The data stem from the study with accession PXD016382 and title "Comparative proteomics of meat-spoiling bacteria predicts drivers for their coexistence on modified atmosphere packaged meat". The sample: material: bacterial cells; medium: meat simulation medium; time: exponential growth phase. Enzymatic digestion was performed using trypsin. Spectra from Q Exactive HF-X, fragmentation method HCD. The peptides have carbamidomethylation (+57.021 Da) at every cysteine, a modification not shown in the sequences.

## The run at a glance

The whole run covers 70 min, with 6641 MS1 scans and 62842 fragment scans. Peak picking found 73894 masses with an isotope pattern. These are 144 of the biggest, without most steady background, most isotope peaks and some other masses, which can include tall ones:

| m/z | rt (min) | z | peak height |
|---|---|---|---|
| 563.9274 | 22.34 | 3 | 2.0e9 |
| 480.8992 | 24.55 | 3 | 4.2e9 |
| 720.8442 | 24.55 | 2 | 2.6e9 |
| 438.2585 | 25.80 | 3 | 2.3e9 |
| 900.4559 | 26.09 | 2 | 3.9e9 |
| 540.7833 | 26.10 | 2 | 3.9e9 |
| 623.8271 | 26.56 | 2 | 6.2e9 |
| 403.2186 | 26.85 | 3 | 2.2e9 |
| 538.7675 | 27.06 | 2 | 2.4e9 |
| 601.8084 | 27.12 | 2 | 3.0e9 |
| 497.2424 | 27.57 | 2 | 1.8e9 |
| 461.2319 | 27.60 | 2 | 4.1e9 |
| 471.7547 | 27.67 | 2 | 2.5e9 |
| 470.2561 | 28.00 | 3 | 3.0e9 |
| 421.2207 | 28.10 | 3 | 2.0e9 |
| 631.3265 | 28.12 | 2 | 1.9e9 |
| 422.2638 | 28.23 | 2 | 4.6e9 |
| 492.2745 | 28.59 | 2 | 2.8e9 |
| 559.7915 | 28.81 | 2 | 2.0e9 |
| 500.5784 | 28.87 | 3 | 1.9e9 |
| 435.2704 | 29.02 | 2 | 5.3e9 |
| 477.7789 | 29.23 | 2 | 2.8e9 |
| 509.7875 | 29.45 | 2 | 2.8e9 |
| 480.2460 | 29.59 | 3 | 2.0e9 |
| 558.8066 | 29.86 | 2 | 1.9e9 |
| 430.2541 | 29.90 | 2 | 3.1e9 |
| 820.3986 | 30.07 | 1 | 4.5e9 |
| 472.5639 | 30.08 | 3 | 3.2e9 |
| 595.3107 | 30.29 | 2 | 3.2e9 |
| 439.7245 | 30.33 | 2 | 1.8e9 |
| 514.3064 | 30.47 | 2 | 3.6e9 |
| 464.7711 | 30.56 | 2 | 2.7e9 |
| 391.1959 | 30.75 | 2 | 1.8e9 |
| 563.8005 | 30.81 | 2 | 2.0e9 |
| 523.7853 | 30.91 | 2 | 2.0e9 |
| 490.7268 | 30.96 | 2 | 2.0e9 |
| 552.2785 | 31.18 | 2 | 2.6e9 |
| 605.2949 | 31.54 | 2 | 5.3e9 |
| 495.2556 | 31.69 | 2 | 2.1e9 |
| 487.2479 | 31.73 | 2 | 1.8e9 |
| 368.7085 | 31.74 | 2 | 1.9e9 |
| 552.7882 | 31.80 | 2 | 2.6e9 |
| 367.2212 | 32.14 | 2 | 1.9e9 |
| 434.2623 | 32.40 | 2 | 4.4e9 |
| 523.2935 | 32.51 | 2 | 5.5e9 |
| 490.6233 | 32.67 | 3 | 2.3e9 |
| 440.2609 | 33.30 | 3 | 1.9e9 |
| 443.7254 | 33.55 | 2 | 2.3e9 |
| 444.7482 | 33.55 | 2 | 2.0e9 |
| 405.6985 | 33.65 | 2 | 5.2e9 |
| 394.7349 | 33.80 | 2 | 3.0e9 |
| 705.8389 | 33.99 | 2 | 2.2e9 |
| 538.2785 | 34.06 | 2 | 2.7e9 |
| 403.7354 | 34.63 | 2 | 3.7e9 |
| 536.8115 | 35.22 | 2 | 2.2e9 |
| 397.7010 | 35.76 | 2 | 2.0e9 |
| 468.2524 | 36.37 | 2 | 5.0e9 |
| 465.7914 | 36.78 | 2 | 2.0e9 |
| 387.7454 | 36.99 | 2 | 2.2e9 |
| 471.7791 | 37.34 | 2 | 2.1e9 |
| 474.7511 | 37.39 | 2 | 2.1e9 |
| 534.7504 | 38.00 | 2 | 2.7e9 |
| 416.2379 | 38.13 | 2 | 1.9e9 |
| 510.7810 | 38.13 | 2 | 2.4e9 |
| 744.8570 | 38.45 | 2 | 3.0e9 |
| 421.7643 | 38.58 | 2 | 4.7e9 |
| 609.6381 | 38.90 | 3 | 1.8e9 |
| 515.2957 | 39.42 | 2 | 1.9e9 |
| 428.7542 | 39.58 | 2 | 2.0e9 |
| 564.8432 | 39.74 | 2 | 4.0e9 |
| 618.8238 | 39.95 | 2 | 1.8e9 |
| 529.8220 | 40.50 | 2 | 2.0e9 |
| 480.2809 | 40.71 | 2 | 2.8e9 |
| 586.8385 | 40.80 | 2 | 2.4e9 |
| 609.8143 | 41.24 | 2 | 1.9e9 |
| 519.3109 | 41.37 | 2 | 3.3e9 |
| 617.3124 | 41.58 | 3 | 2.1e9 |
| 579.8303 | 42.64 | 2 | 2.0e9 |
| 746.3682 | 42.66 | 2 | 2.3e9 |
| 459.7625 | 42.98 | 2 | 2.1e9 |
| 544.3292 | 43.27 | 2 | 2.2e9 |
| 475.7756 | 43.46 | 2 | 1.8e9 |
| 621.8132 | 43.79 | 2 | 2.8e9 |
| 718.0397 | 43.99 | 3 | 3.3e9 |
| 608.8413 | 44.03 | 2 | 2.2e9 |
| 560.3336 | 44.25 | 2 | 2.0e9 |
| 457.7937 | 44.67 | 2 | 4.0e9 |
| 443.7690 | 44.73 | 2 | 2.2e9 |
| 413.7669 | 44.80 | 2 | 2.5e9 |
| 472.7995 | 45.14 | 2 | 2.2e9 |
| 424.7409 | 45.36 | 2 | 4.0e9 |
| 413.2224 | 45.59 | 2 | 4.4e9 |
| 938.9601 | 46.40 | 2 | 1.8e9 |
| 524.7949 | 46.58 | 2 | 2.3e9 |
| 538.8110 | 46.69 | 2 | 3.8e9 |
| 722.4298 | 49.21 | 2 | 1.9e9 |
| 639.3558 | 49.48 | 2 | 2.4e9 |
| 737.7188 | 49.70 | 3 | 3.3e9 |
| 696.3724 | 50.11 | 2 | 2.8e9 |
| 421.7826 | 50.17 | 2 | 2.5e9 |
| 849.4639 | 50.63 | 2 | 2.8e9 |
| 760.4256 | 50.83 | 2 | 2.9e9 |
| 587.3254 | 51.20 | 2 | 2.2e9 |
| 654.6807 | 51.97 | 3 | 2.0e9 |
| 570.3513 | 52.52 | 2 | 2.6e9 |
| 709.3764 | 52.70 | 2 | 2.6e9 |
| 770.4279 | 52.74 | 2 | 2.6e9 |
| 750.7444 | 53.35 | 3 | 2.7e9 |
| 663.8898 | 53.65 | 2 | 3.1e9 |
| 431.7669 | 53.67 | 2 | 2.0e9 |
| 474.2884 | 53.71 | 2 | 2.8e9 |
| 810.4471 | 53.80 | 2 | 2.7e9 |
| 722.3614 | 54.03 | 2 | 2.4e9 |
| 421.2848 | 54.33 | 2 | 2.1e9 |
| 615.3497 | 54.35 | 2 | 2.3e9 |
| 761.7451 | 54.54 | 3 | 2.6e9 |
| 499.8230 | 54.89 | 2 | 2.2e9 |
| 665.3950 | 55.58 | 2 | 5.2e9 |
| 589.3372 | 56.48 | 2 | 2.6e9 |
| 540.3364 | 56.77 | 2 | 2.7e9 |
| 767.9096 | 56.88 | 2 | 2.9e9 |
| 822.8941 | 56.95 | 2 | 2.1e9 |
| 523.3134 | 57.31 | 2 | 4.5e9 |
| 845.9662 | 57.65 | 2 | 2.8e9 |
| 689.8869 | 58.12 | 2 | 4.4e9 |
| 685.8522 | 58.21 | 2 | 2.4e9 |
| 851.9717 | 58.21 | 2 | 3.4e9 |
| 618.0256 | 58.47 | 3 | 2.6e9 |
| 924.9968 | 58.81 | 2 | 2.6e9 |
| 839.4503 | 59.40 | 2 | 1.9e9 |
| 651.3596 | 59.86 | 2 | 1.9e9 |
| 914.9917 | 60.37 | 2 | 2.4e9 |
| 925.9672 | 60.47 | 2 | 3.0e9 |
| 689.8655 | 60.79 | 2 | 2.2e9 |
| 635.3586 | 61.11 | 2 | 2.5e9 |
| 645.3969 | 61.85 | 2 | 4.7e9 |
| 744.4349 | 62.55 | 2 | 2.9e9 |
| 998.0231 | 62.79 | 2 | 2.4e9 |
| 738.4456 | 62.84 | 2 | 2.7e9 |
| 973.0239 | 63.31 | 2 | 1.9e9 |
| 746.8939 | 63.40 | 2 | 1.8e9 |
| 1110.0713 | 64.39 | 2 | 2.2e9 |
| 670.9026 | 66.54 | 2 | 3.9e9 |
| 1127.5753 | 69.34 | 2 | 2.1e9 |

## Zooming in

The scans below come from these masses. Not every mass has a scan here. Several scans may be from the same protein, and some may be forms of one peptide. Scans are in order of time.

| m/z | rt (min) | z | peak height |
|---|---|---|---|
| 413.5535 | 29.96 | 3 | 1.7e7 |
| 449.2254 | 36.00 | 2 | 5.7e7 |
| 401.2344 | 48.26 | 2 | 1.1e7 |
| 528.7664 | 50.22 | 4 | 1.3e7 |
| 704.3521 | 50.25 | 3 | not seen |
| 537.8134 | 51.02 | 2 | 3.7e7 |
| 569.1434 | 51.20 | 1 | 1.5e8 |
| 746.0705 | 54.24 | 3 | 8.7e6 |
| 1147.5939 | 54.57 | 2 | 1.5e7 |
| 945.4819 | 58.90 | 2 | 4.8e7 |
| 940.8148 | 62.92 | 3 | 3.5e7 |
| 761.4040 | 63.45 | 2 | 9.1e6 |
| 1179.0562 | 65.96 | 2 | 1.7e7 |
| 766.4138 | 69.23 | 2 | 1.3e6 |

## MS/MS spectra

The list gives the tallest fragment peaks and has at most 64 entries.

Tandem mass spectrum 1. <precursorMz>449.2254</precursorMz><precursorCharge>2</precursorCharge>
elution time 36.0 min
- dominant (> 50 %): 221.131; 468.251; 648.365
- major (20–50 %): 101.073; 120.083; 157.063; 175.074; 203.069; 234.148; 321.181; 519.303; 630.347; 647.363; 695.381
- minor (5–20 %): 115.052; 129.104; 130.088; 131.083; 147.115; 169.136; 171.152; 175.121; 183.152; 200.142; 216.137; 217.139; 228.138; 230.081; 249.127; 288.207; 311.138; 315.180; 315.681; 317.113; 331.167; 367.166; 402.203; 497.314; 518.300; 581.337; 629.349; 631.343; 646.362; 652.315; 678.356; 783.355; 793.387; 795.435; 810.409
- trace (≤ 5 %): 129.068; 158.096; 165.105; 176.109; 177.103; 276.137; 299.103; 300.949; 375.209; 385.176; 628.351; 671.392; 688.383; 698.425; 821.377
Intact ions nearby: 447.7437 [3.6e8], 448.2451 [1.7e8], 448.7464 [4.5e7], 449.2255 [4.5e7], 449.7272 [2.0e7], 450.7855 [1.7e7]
Peptide: SDNIFSSK, 0.99
From: LysR family transcriptional regulator (RAK27_17925, A0AAW9JY99)
Matched peaks: 120.083 (immonium F), 129.104 (y_1-H2O), 130.088 (y_1-NH3), 147.115 (y_1), 175.074 (a_2), 203.069 (b_2), 216.137 (y_2-H2O), 234.148 (y_2), 299.103 (b_3-H2O), 317.113 (b_3), 321.181 (y_3), 375.209 (int NIF), 468.251 (y_4), 581.337 (y_5), 678.356 (y_6-NH3), 695.381 (y_6), 793.387 (y_7-NH3), 810.409 (y_7)

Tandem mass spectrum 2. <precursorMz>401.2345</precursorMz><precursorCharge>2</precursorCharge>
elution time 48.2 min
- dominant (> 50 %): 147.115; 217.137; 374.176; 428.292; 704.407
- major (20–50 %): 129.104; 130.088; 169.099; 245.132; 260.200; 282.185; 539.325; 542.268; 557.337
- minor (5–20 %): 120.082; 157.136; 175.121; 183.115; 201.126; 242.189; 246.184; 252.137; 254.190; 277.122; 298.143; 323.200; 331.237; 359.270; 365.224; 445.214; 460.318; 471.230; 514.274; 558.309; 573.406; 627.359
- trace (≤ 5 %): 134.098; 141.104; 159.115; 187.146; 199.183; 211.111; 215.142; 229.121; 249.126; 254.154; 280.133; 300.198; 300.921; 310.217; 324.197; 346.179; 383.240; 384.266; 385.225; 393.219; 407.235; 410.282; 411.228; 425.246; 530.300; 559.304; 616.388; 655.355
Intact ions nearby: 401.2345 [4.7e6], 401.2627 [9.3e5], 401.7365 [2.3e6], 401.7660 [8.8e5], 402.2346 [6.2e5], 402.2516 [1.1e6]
Peptide: PFEPAIK, 0.99
From: LysR family transcriptional regulator (RAK27_17925, A0AAW9JY99)
Matched peaks: 120.082 (immonium F), 129.104 (y_1-H2O), 130.088 (y_1-NH3), 141.104 (int PA-CO), 147.115 (y_1), 169.099 (int PA), 217.137 (a_2), 242.189 (y_2-H2O), 245.132 (b_2), 249.126 (int FE-CO), 260.200 (y_2), 277.122 (int FE), 280.133 (int EPA-H2O), 282.185 (int PAI), 298.143 (int EPA), 331.237 (y_3), 346.179 (a_3), 374.176 (b_3), 410.282 (y_4-H2O), 411.228 (int EPAI), 428.292 (y_4), 445.214 (int FEPA), 471.230 (b_4), 514.274 (a_5), 539.325 (y_5-H2O), 542.268 (b_5), 557.337 (y_5), 627.359 (a_6), 655.355 (b_6), 704.407 (y_6)

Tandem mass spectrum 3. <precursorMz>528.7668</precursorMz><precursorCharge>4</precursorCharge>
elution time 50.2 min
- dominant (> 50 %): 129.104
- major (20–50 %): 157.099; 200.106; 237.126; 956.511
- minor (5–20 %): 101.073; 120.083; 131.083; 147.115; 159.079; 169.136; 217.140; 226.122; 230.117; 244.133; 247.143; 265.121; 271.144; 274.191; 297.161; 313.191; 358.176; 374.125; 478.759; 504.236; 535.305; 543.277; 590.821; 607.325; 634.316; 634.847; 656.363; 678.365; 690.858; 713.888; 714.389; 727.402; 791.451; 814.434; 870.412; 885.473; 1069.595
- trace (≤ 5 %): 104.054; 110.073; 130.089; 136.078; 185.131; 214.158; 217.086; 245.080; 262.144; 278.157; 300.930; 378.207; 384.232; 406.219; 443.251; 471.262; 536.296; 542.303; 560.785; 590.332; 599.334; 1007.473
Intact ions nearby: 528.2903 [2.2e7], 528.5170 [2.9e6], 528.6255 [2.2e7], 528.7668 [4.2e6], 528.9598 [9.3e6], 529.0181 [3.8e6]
Peptide: IMDEEILFLHHDENLDK selected as M+1, 0.90
From: LysR family transcriptional regulator (RAK27_17925, A0AAW9JY99)
Matched peaks: 104.054 (immonium M), 110.073 (immonium H), 120.083 (immonium F), 129.104 (y_1-H2O), 130.089 (y_1-NH3), 147.115 (y_1), 217.140 (a_2), 244.133 (y_2-H2O), 262.144 (y_2), 358.176 (y_6-H2O²⁺), 471.262 (y_4-H2O), 504.236 (y_8²⁺), 560.785 (y_9²⁺), 634.316 (y_10²⁺), 690.858 (y_11²⁺), 870.412 (y_7), 1007.473 (y_8)

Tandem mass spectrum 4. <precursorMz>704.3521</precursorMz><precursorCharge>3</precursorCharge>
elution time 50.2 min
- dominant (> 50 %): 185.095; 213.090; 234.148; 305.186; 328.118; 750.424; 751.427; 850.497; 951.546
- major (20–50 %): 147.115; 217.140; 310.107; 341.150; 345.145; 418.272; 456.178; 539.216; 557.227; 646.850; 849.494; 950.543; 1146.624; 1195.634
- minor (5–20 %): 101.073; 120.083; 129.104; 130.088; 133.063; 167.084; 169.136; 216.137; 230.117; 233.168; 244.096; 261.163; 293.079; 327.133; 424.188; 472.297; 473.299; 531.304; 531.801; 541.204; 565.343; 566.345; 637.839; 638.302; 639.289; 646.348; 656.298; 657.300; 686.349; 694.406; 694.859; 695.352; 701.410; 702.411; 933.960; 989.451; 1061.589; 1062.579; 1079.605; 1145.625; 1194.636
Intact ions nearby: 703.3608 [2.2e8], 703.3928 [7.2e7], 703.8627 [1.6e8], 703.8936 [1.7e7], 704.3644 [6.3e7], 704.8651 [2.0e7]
Peptide: IMDEEILFLHHDENLDK, 0.60
From: LysR family transcriptional regulator (RAK27_17925, A0AAW9JY99), if the peptide is right
Matched peaks: 120.083 (immonium F), 130.088 (y_1-NH3), 147.115 (y_1), 217.140 (a_2), 933.960 (y_15²⁺), 989.451 (y_8-H2O)

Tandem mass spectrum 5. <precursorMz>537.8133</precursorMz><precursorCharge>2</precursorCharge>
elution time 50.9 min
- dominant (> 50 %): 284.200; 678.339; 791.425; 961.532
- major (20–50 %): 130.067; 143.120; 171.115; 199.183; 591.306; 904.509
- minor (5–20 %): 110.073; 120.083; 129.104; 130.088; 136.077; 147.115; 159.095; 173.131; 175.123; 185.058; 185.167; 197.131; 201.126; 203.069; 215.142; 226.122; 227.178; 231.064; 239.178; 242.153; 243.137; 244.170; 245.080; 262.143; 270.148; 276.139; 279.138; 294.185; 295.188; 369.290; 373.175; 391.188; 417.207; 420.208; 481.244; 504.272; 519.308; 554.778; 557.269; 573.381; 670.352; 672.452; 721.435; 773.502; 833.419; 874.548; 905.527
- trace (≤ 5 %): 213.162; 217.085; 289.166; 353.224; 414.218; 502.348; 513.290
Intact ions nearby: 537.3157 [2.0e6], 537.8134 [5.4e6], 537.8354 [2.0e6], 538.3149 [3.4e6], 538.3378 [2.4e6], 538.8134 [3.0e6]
Peptide: IGLLSSIEDK, 0.99
From: LysR family transcriptional regulator (RAK27_17925, A0AAW9JY99)
Matched peaks: 129.104 (y_1-H2O), 130.088 (y_1-NH3), 143.120 (a_2), 147.115 (y_1), 171.115 (b_2), 173.131 (int LS-CO), 199.183 (int LL-CO), 201.126 (int LS), 215.142 (int IE-CO), 217.085 (int ED-CO), 227.178 (int LL), 243.137 (int IE), 245.080 (int ED), 262.143 (y_2), 284.200 (b_3), 373.175 (y_3-H2O), 391.188 (y_3), 504.272 (y_4), 591.306 (y_5), 678.339 (y_6), 791.425 (y_7), 904.509 (y_8), 961.532 (y_9)
Likely co-fragmented peptide: DDNSAFGAYLHMGGR, 3+, precursor 537.58. Ions: 175.123 (y_1), 231.064 (b_2), 289.166 (y_3), 420.208 (y_4), 557.269 (y_5), 670.352 (y_6), 833.419 (y_7)

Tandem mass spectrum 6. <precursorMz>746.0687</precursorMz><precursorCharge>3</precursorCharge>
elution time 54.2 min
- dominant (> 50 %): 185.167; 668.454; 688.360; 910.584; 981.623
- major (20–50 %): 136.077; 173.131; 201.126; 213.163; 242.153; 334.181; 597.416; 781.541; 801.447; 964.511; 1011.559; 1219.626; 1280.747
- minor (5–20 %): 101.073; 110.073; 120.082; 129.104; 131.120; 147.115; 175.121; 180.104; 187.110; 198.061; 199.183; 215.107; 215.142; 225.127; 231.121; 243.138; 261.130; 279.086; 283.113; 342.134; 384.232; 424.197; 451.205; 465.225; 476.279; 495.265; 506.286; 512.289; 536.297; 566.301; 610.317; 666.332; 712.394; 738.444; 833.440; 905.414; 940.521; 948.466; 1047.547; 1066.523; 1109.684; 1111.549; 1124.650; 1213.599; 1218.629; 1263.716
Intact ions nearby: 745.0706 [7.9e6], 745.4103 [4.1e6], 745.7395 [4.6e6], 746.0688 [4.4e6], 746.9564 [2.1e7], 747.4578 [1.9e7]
Peptide: LENNKIDLAIM(ox)YLPDESIK selected as M+1, 0.99
From: LysR family transcriptional regulator (RAK27_17925, A0AAW9JY99)
Matched peaks: 129.104 (y_1-H2O), 136.077 (immonium Y), 147.115 (y_1), 215.142 (a_2), 225.127 (b_2-H2O), 243.138 (b_2), 342.134 (int PDE), 424.197 (int IM(ox)Y), 476.279 (y_4), 506.286 (b_9²⁺), 688.360 (y_6), 801.447 (y_7), 940.521 (b_8), 964.511 (y_8), 1011.559 (b_9), 1047.547 (y_9-CH4SO), 1111.549 (y_9), 1124.650 (b_10)

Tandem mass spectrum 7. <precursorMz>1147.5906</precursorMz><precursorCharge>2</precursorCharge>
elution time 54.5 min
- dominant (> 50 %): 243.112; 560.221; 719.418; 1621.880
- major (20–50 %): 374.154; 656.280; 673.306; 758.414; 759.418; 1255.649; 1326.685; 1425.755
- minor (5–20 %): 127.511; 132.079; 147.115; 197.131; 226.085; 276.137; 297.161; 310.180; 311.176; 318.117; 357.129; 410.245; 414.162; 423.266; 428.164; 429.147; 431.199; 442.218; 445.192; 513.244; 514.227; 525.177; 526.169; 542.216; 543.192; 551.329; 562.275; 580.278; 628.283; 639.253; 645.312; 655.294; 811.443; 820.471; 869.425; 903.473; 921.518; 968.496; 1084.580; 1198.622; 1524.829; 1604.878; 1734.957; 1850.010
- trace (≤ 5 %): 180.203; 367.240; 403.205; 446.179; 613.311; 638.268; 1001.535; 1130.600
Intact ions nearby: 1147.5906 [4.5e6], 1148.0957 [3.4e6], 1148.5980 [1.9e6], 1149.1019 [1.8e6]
Peptide: NQMADLPVVAGNYTTPAQLYK, 0.99
From: LysR family transcriptional regulator (RAK27_17925, A0AAW9JY99)
Matched peaks: 147.115 (y_1), 197.131 (int PV), 226.085 (b_2-NH3), 243.112 (b_2), 297.161 (int PAQ), 310.180 (y_2), 318.117 (int MAD), 357.129 (b_3-NH3), 367.240 (int PVVA), 374.154 (b_3), 410.245 (int PAQL), 423.266 (y_3), 428.164 (b_4-NH3), 431.199 (int MADL), 445.192 (b_4), 446.179 (int QMAD), 543.192 (b_5-NH3), 551.329 (y_4), 560.221 (b_5), 645.312 (a_6), 655.294 (b_6-H2O), 656.280 (b_6-NH3), 673.306 (b_6), 719.418 (y_6), 811.443 (y_15²⁺), 820.471 (y_7), 869.425 (b_8), 921.518 (y_8), 968.496 (b_9), 1084.580 (y_9), 1198.622 (y_10), 1255.649 (y_11), 1326.685 (y_12), 1425.755 (y_13), 1524.829 (y_14), 1621.880 (y_15), 1734.957 (y_16), 1850.010 (y_17)

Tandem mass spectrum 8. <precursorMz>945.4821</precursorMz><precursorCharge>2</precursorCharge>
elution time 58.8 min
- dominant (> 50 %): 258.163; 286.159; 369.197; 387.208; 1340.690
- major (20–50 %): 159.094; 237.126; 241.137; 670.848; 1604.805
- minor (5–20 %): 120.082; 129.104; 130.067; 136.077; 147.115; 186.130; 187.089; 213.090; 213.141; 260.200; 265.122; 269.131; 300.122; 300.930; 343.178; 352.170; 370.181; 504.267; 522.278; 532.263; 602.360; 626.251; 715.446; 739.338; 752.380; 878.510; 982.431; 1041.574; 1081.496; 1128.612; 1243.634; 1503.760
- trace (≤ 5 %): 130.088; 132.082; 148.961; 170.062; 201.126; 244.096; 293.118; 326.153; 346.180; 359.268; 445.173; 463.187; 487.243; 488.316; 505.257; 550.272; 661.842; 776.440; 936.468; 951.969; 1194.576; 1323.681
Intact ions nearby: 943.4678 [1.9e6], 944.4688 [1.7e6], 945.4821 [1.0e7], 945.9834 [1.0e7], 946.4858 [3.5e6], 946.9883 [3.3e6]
Peptide: WVTYPDSYYINEVLK, 0.99
From: LysR family transcriptional regulator (RAK27_17925, A0AAW9JY99)
Matched peaks: 129.104 (y_1-H2O), 130.088 (y_1-NH3), 136.077 (immonium Y), 147.115 (y_1), 159.094 (immonium W), 201.126 (int VT), 213.090 (int PD), 237.126 (int TY-CO), 244.096 (int NE), 258.163 (a_2), 260.200 (y_2), 265.122 (int TY), 286.159 (b_2), 300.122 (int PDS), 359.268 (y_3), 369.197 (b_3-H2O), 387.208 (b_3), 463.187 (int YPDS), 488.316 (y_4), 522.278 (a_4), 532.263 (b_4-H2O), 550.272 (b_4), 602.360 (y_5), 626.251 (int PDSYY), 661.842 (y_11-H2O²⁺), 670.848 (y_11²⁺), 715.446 (y_6), 739.338 (int PDSYYI), 752.380 (y_12²⁺), 878.510 (y_7), 936.468 (precursor-H2O²⁺), 1041.574 (y_8), 1128.612 (y_9), 1243.634 (y_10), 1323.681 (y_11-NH3), 1340.690 (y_11), 1503.760 (y_12), 1604.805 (y_13)

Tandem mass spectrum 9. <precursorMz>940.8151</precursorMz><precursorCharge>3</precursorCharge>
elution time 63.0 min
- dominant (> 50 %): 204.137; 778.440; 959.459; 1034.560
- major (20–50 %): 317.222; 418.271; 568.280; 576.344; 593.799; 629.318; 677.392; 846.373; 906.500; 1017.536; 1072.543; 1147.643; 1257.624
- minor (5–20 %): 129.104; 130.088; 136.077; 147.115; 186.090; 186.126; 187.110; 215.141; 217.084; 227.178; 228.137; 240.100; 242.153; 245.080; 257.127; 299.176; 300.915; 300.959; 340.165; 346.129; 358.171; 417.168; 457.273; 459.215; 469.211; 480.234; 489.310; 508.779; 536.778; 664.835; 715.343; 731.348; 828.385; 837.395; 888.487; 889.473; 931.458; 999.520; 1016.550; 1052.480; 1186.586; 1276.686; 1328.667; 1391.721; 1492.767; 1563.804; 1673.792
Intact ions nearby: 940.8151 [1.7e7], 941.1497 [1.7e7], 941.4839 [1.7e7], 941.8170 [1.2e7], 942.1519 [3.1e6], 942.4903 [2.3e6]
Peptide: TTHEVYDILNAATDEIQQTTSATIGK, 0.99
From: LysR family transcriptional regulator (RAK27_17925, A0AAW9JY99)
Matched peaks: 129.104 (y_1-H2O), 130.088 (y_1-NH3), 136.077 (immonium Y), 147.115 (y_1), 186.090 (int NA), 186.126 (y_2-H2O), 187.110 (y_2-NH3), 204.137 (y_2), 215.141 (int TI), 217.084 (int TD), 227.178 (int IL), 228.137 (int LN), 242.153 (int IQ), 245.080 (int DE), 257.127 (int QQ), 299.176 (int LNA), 317.222 (y_3), 340.165 (b_3), 346.129 (int TDE), 417.168 (int ATDE), 418.271 (y_4), 459.215 (int TDEI), 469.211 (b_4), 480.234 (b_8²⁺), 489.310 (y_5), 508.779 (y_10-H2O²⁺), 536.778 (b_9²⁺), 568.280 (b_5), 576.344 (y_6), 593.799 (b_10²⁺), 629.318 (b_11²⁺), 664.835 (b_12²⁺), 677.392 (y_7), 731.348 (b_6), 778.440 (y_8), 828.385 (b_15-H2O²⁺), 837.395 (b_15²⁺), 846.373 (b_7), 888.487 (y_9-H2O), 889.473 (y_9-NH3), 906.500 (y_9), 931.458 (a_8), 959.459 (b_8), 1016.550 (y_10-H2O), 1017.536 (y_10-NH3), 1034.560 (y_10), 1072.543 (b_9), 1147.643 (y_11), 1186.586 (b_10), 1257.624 (b_11), 1276.686 (y_12), 1328.667 (b_12), 1391.721 (y_13), 1492.767 (y_14), 1563.804 (y_15), 1673.792 (b_15)

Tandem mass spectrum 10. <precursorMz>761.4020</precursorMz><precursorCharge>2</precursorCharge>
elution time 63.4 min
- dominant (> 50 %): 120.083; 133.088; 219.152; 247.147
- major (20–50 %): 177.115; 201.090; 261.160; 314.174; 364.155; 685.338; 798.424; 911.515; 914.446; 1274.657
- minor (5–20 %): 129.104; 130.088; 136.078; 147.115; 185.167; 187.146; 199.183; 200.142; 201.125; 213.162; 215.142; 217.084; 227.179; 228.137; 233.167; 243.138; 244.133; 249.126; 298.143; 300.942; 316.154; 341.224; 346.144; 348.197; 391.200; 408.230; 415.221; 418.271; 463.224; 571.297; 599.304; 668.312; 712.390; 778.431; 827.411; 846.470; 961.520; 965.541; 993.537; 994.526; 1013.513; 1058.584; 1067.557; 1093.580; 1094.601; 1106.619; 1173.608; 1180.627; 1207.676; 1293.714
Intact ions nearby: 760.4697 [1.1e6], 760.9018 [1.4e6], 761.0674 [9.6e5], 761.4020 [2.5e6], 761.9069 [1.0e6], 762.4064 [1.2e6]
Peptide: VFTDFIINYFNK selected as M+1, 0.99
From: LysR family transcriptional regulator (RAK27_17925, A0AAW9JY99)
Matched peaks: 120.083 (immonium F), 129.104 (y_1-H2O), 130.088 (y_1-NH3), 136.078 (immonium Y), 147.115 (y_1), 199.183 (int II-CO), 200.142 (int IN-CO), 217.084 (int TD), 219.152 (a_2), 227.179 (int II), 228.137 (int IN), 244.133 (y_2-NH3), 247.147 (b_2), 249.126 (int FT), 261.160 (y_2), 341.224 (int IIN), 346.144 (int FTD-H2O), 348.197 (b_3), 364.155 (int FTD), 391.200 (y_3-NH3), 408.230 (y_3), 463.224 (b_4), 571.297 (y_4), 668.312 (y_5-NH3), 685.338 (y_5), 798.424 (y_6), 911.515 (y_7), 1058.584 (y_8), 1173.608 (y_9), 1274.657 (y_10)

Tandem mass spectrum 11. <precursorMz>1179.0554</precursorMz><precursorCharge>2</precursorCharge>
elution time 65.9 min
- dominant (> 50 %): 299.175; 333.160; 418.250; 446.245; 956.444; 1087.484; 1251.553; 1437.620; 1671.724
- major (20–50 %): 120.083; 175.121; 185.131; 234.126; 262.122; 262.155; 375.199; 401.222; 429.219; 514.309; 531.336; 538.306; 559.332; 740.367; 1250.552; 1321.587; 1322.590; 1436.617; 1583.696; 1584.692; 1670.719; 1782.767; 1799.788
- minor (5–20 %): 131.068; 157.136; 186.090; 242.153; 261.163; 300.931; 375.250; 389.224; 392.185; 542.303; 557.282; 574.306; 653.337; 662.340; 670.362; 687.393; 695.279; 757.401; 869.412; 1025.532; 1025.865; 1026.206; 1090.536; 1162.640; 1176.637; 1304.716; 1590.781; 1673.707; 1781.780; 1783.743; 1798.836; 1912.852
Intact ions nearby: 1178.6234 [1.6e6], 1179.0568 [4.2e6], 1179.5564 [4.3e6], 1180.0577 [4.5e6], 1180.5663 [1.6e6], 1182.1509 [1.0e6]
Peptide: IANFLQSFDAYMSESDYISR, 0.99
From: LysR family transcriptional regulator (RAK27_17925, A0AAW9JY99)
Matched peaks: 120.083 (immonium F), 157.136 (a_2), 175.121 (y_1), 185.131 (b_2), 186.090 (int AN), 234.126 (int NF-CO), 242.153 (int LQ), 261.163 (int FL), 262.122 (int NF), 262.155 (y_2), 299.175 (b_3), 333.160 (int ANF), 389.224 (int FLQ), 392.185 (int DYI), 418.250 (a_4), 429.219 (b_4-NH3), 446.245 (b_4), 531.336 (a_5), 538.306 (y_4), 542.303 (b_5-NH3), 559.332 (b_5), 653.337 (y_5), 670.362 (b_6-NH3), 687.393 (b_6), 740.367 (y_6), 757.401 (b_7-NH3), 869.412 (y_7), 956.444 (y_8), 1087.484 (y_9), 1090.536 (b_10-NH3), 1250.552 (y_10), 1251.553 (y_10 M+1), 1321.587 (y_11), 1322.590 (y_11 M+1), 1436.617 (y_12), 1437.620 (y_12 M+1), 1583.696 (y_13), 1670.719 (y_14)

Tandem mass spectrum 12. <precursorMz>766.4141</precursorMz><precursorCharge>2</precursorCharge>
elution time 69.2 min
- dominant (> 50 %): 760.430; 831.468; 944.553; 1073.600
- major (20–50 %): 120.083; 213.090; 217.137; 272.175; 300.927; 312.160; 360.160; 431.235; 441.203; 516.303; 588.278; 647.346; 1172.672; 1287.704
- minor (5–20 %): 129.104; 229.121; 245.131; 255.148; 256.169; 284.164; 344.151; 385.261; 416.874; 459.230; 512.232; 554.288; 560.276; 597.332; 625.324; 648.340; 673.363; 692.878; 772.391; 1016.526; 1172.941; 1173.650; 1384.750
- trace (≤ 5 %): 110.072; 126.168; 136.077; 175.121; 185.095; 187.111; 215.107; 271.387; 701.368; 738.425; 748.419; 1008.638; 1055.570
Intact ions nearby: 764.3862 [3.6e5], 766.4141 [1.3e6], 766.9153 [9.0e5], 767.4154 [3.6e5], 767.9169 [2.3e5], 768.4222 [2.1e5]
Peptide: FPDVEIALMMLPR, 0.99
From: LysR family transcriptional regulator (RAK27_17925, A0AAW9JY99)
Matched peaks: 120.083 (immonium F), 175.121 (y_1), 185.095 (int PD-CO), 187.111 (int DV-CO), 213.090 (int PD), 215.107 (int DV), 217.137 (a_2), 229.121 (int VE), 245.131 (b_2), 255.148 (y_2-NH3), 272.175 (y_2), 312.160 (int PDV), 344.151 (int DVE), 360.160 (b_3), 385.261 (y_3), 431.235 (a_4), 441.203 (int PDVE), 459.230 (b_4), 516.303 (y_4), 554.288 (int PDVEI), 560.276 (a_5), 588.278 (b_5), 625.324 (int PDVEIA), 647.346 (y_5), 692.878 (y_12²⁺), 760.430 (y_6), 772.391 (b_7), 831.468 (y_7), 944.553 (y_8), 1016.526 (b_9), 1073.600 (y_9), 1172.672 (y_10), 1287.704 (y_11), 1384.750 (y_12)

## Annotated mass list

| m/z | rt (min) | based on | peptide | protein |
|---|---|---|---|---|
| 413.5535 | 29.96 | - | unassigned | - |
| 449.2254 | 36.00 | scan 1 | SDNIFSSK | LysR family transcriptional regulator (A0AAW9JY99) |
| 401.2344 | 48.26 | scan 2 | PFEPAIK | LysR family transcriptional regulator (A0AAW9JY99) |
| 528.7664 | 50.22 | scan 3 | IMDEEILFLHHDENLDK selected as M+1 | LysR family transcriptional regulator (A0AAW9JY99) |
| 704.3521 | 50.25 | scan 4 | IMDEEILFLHHDENLDK (uncertain) | LysR family transcriptional regulator (A0AAW9JY99), if the peptide is right |
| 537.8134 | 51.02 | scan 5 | IGLLSSIEDK | LysR family transcriptional regulator (A0AAW9JY99) |
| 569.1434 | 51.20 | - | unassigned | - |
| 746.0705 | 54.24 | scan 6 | LENNKIDLAIM(ox)YLPDESIK selected as M+1 | LysR family transcriptional regulator (A0AAW9JY99) |
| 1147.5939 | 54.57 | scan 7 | NQMADLPVVAGNYTTPAQLYK | LysR family transcriptional regulator (A0AAW9JY99) |
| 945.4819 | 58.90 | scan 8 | WVTYPDSYYINEVLK | LysR family transcriptional regulator (A0AAW9JY99) |
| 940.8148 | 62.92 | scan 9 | TTHEVYDILNAATDEIQQTTSATIGK | LysR family transcriptional regulator (A0AAW9JY99) |
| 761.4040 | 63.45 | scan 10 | VFTDFIINYFNK selected as M+1 | LysR family transcriptional regulator (A0AAW9JY99) |
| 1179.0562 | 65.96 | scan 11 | IANFLQSFDAYMSESDYISR | LysR family transcriptional regulator (A0AAW9JY99) |
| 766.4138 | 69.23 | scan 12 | FPDVEIALMMLPR | LysR family transcriptional regulator (A0AAW9JY99) |

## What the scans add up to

- Scans 1, 2, 3, 5, 6, 7, 8, 9, 10, 11 and 12: 11 peptides of LysR family transcriptional regulator (RAK27_17925, A0AAW9JY99). These scans cover residues 5-12, 75-100, 103-137, 144-162, 172-188, 202-216, 221-241, 270-276 and 293-312 of its 315 residues. Scan 4 may belong here too.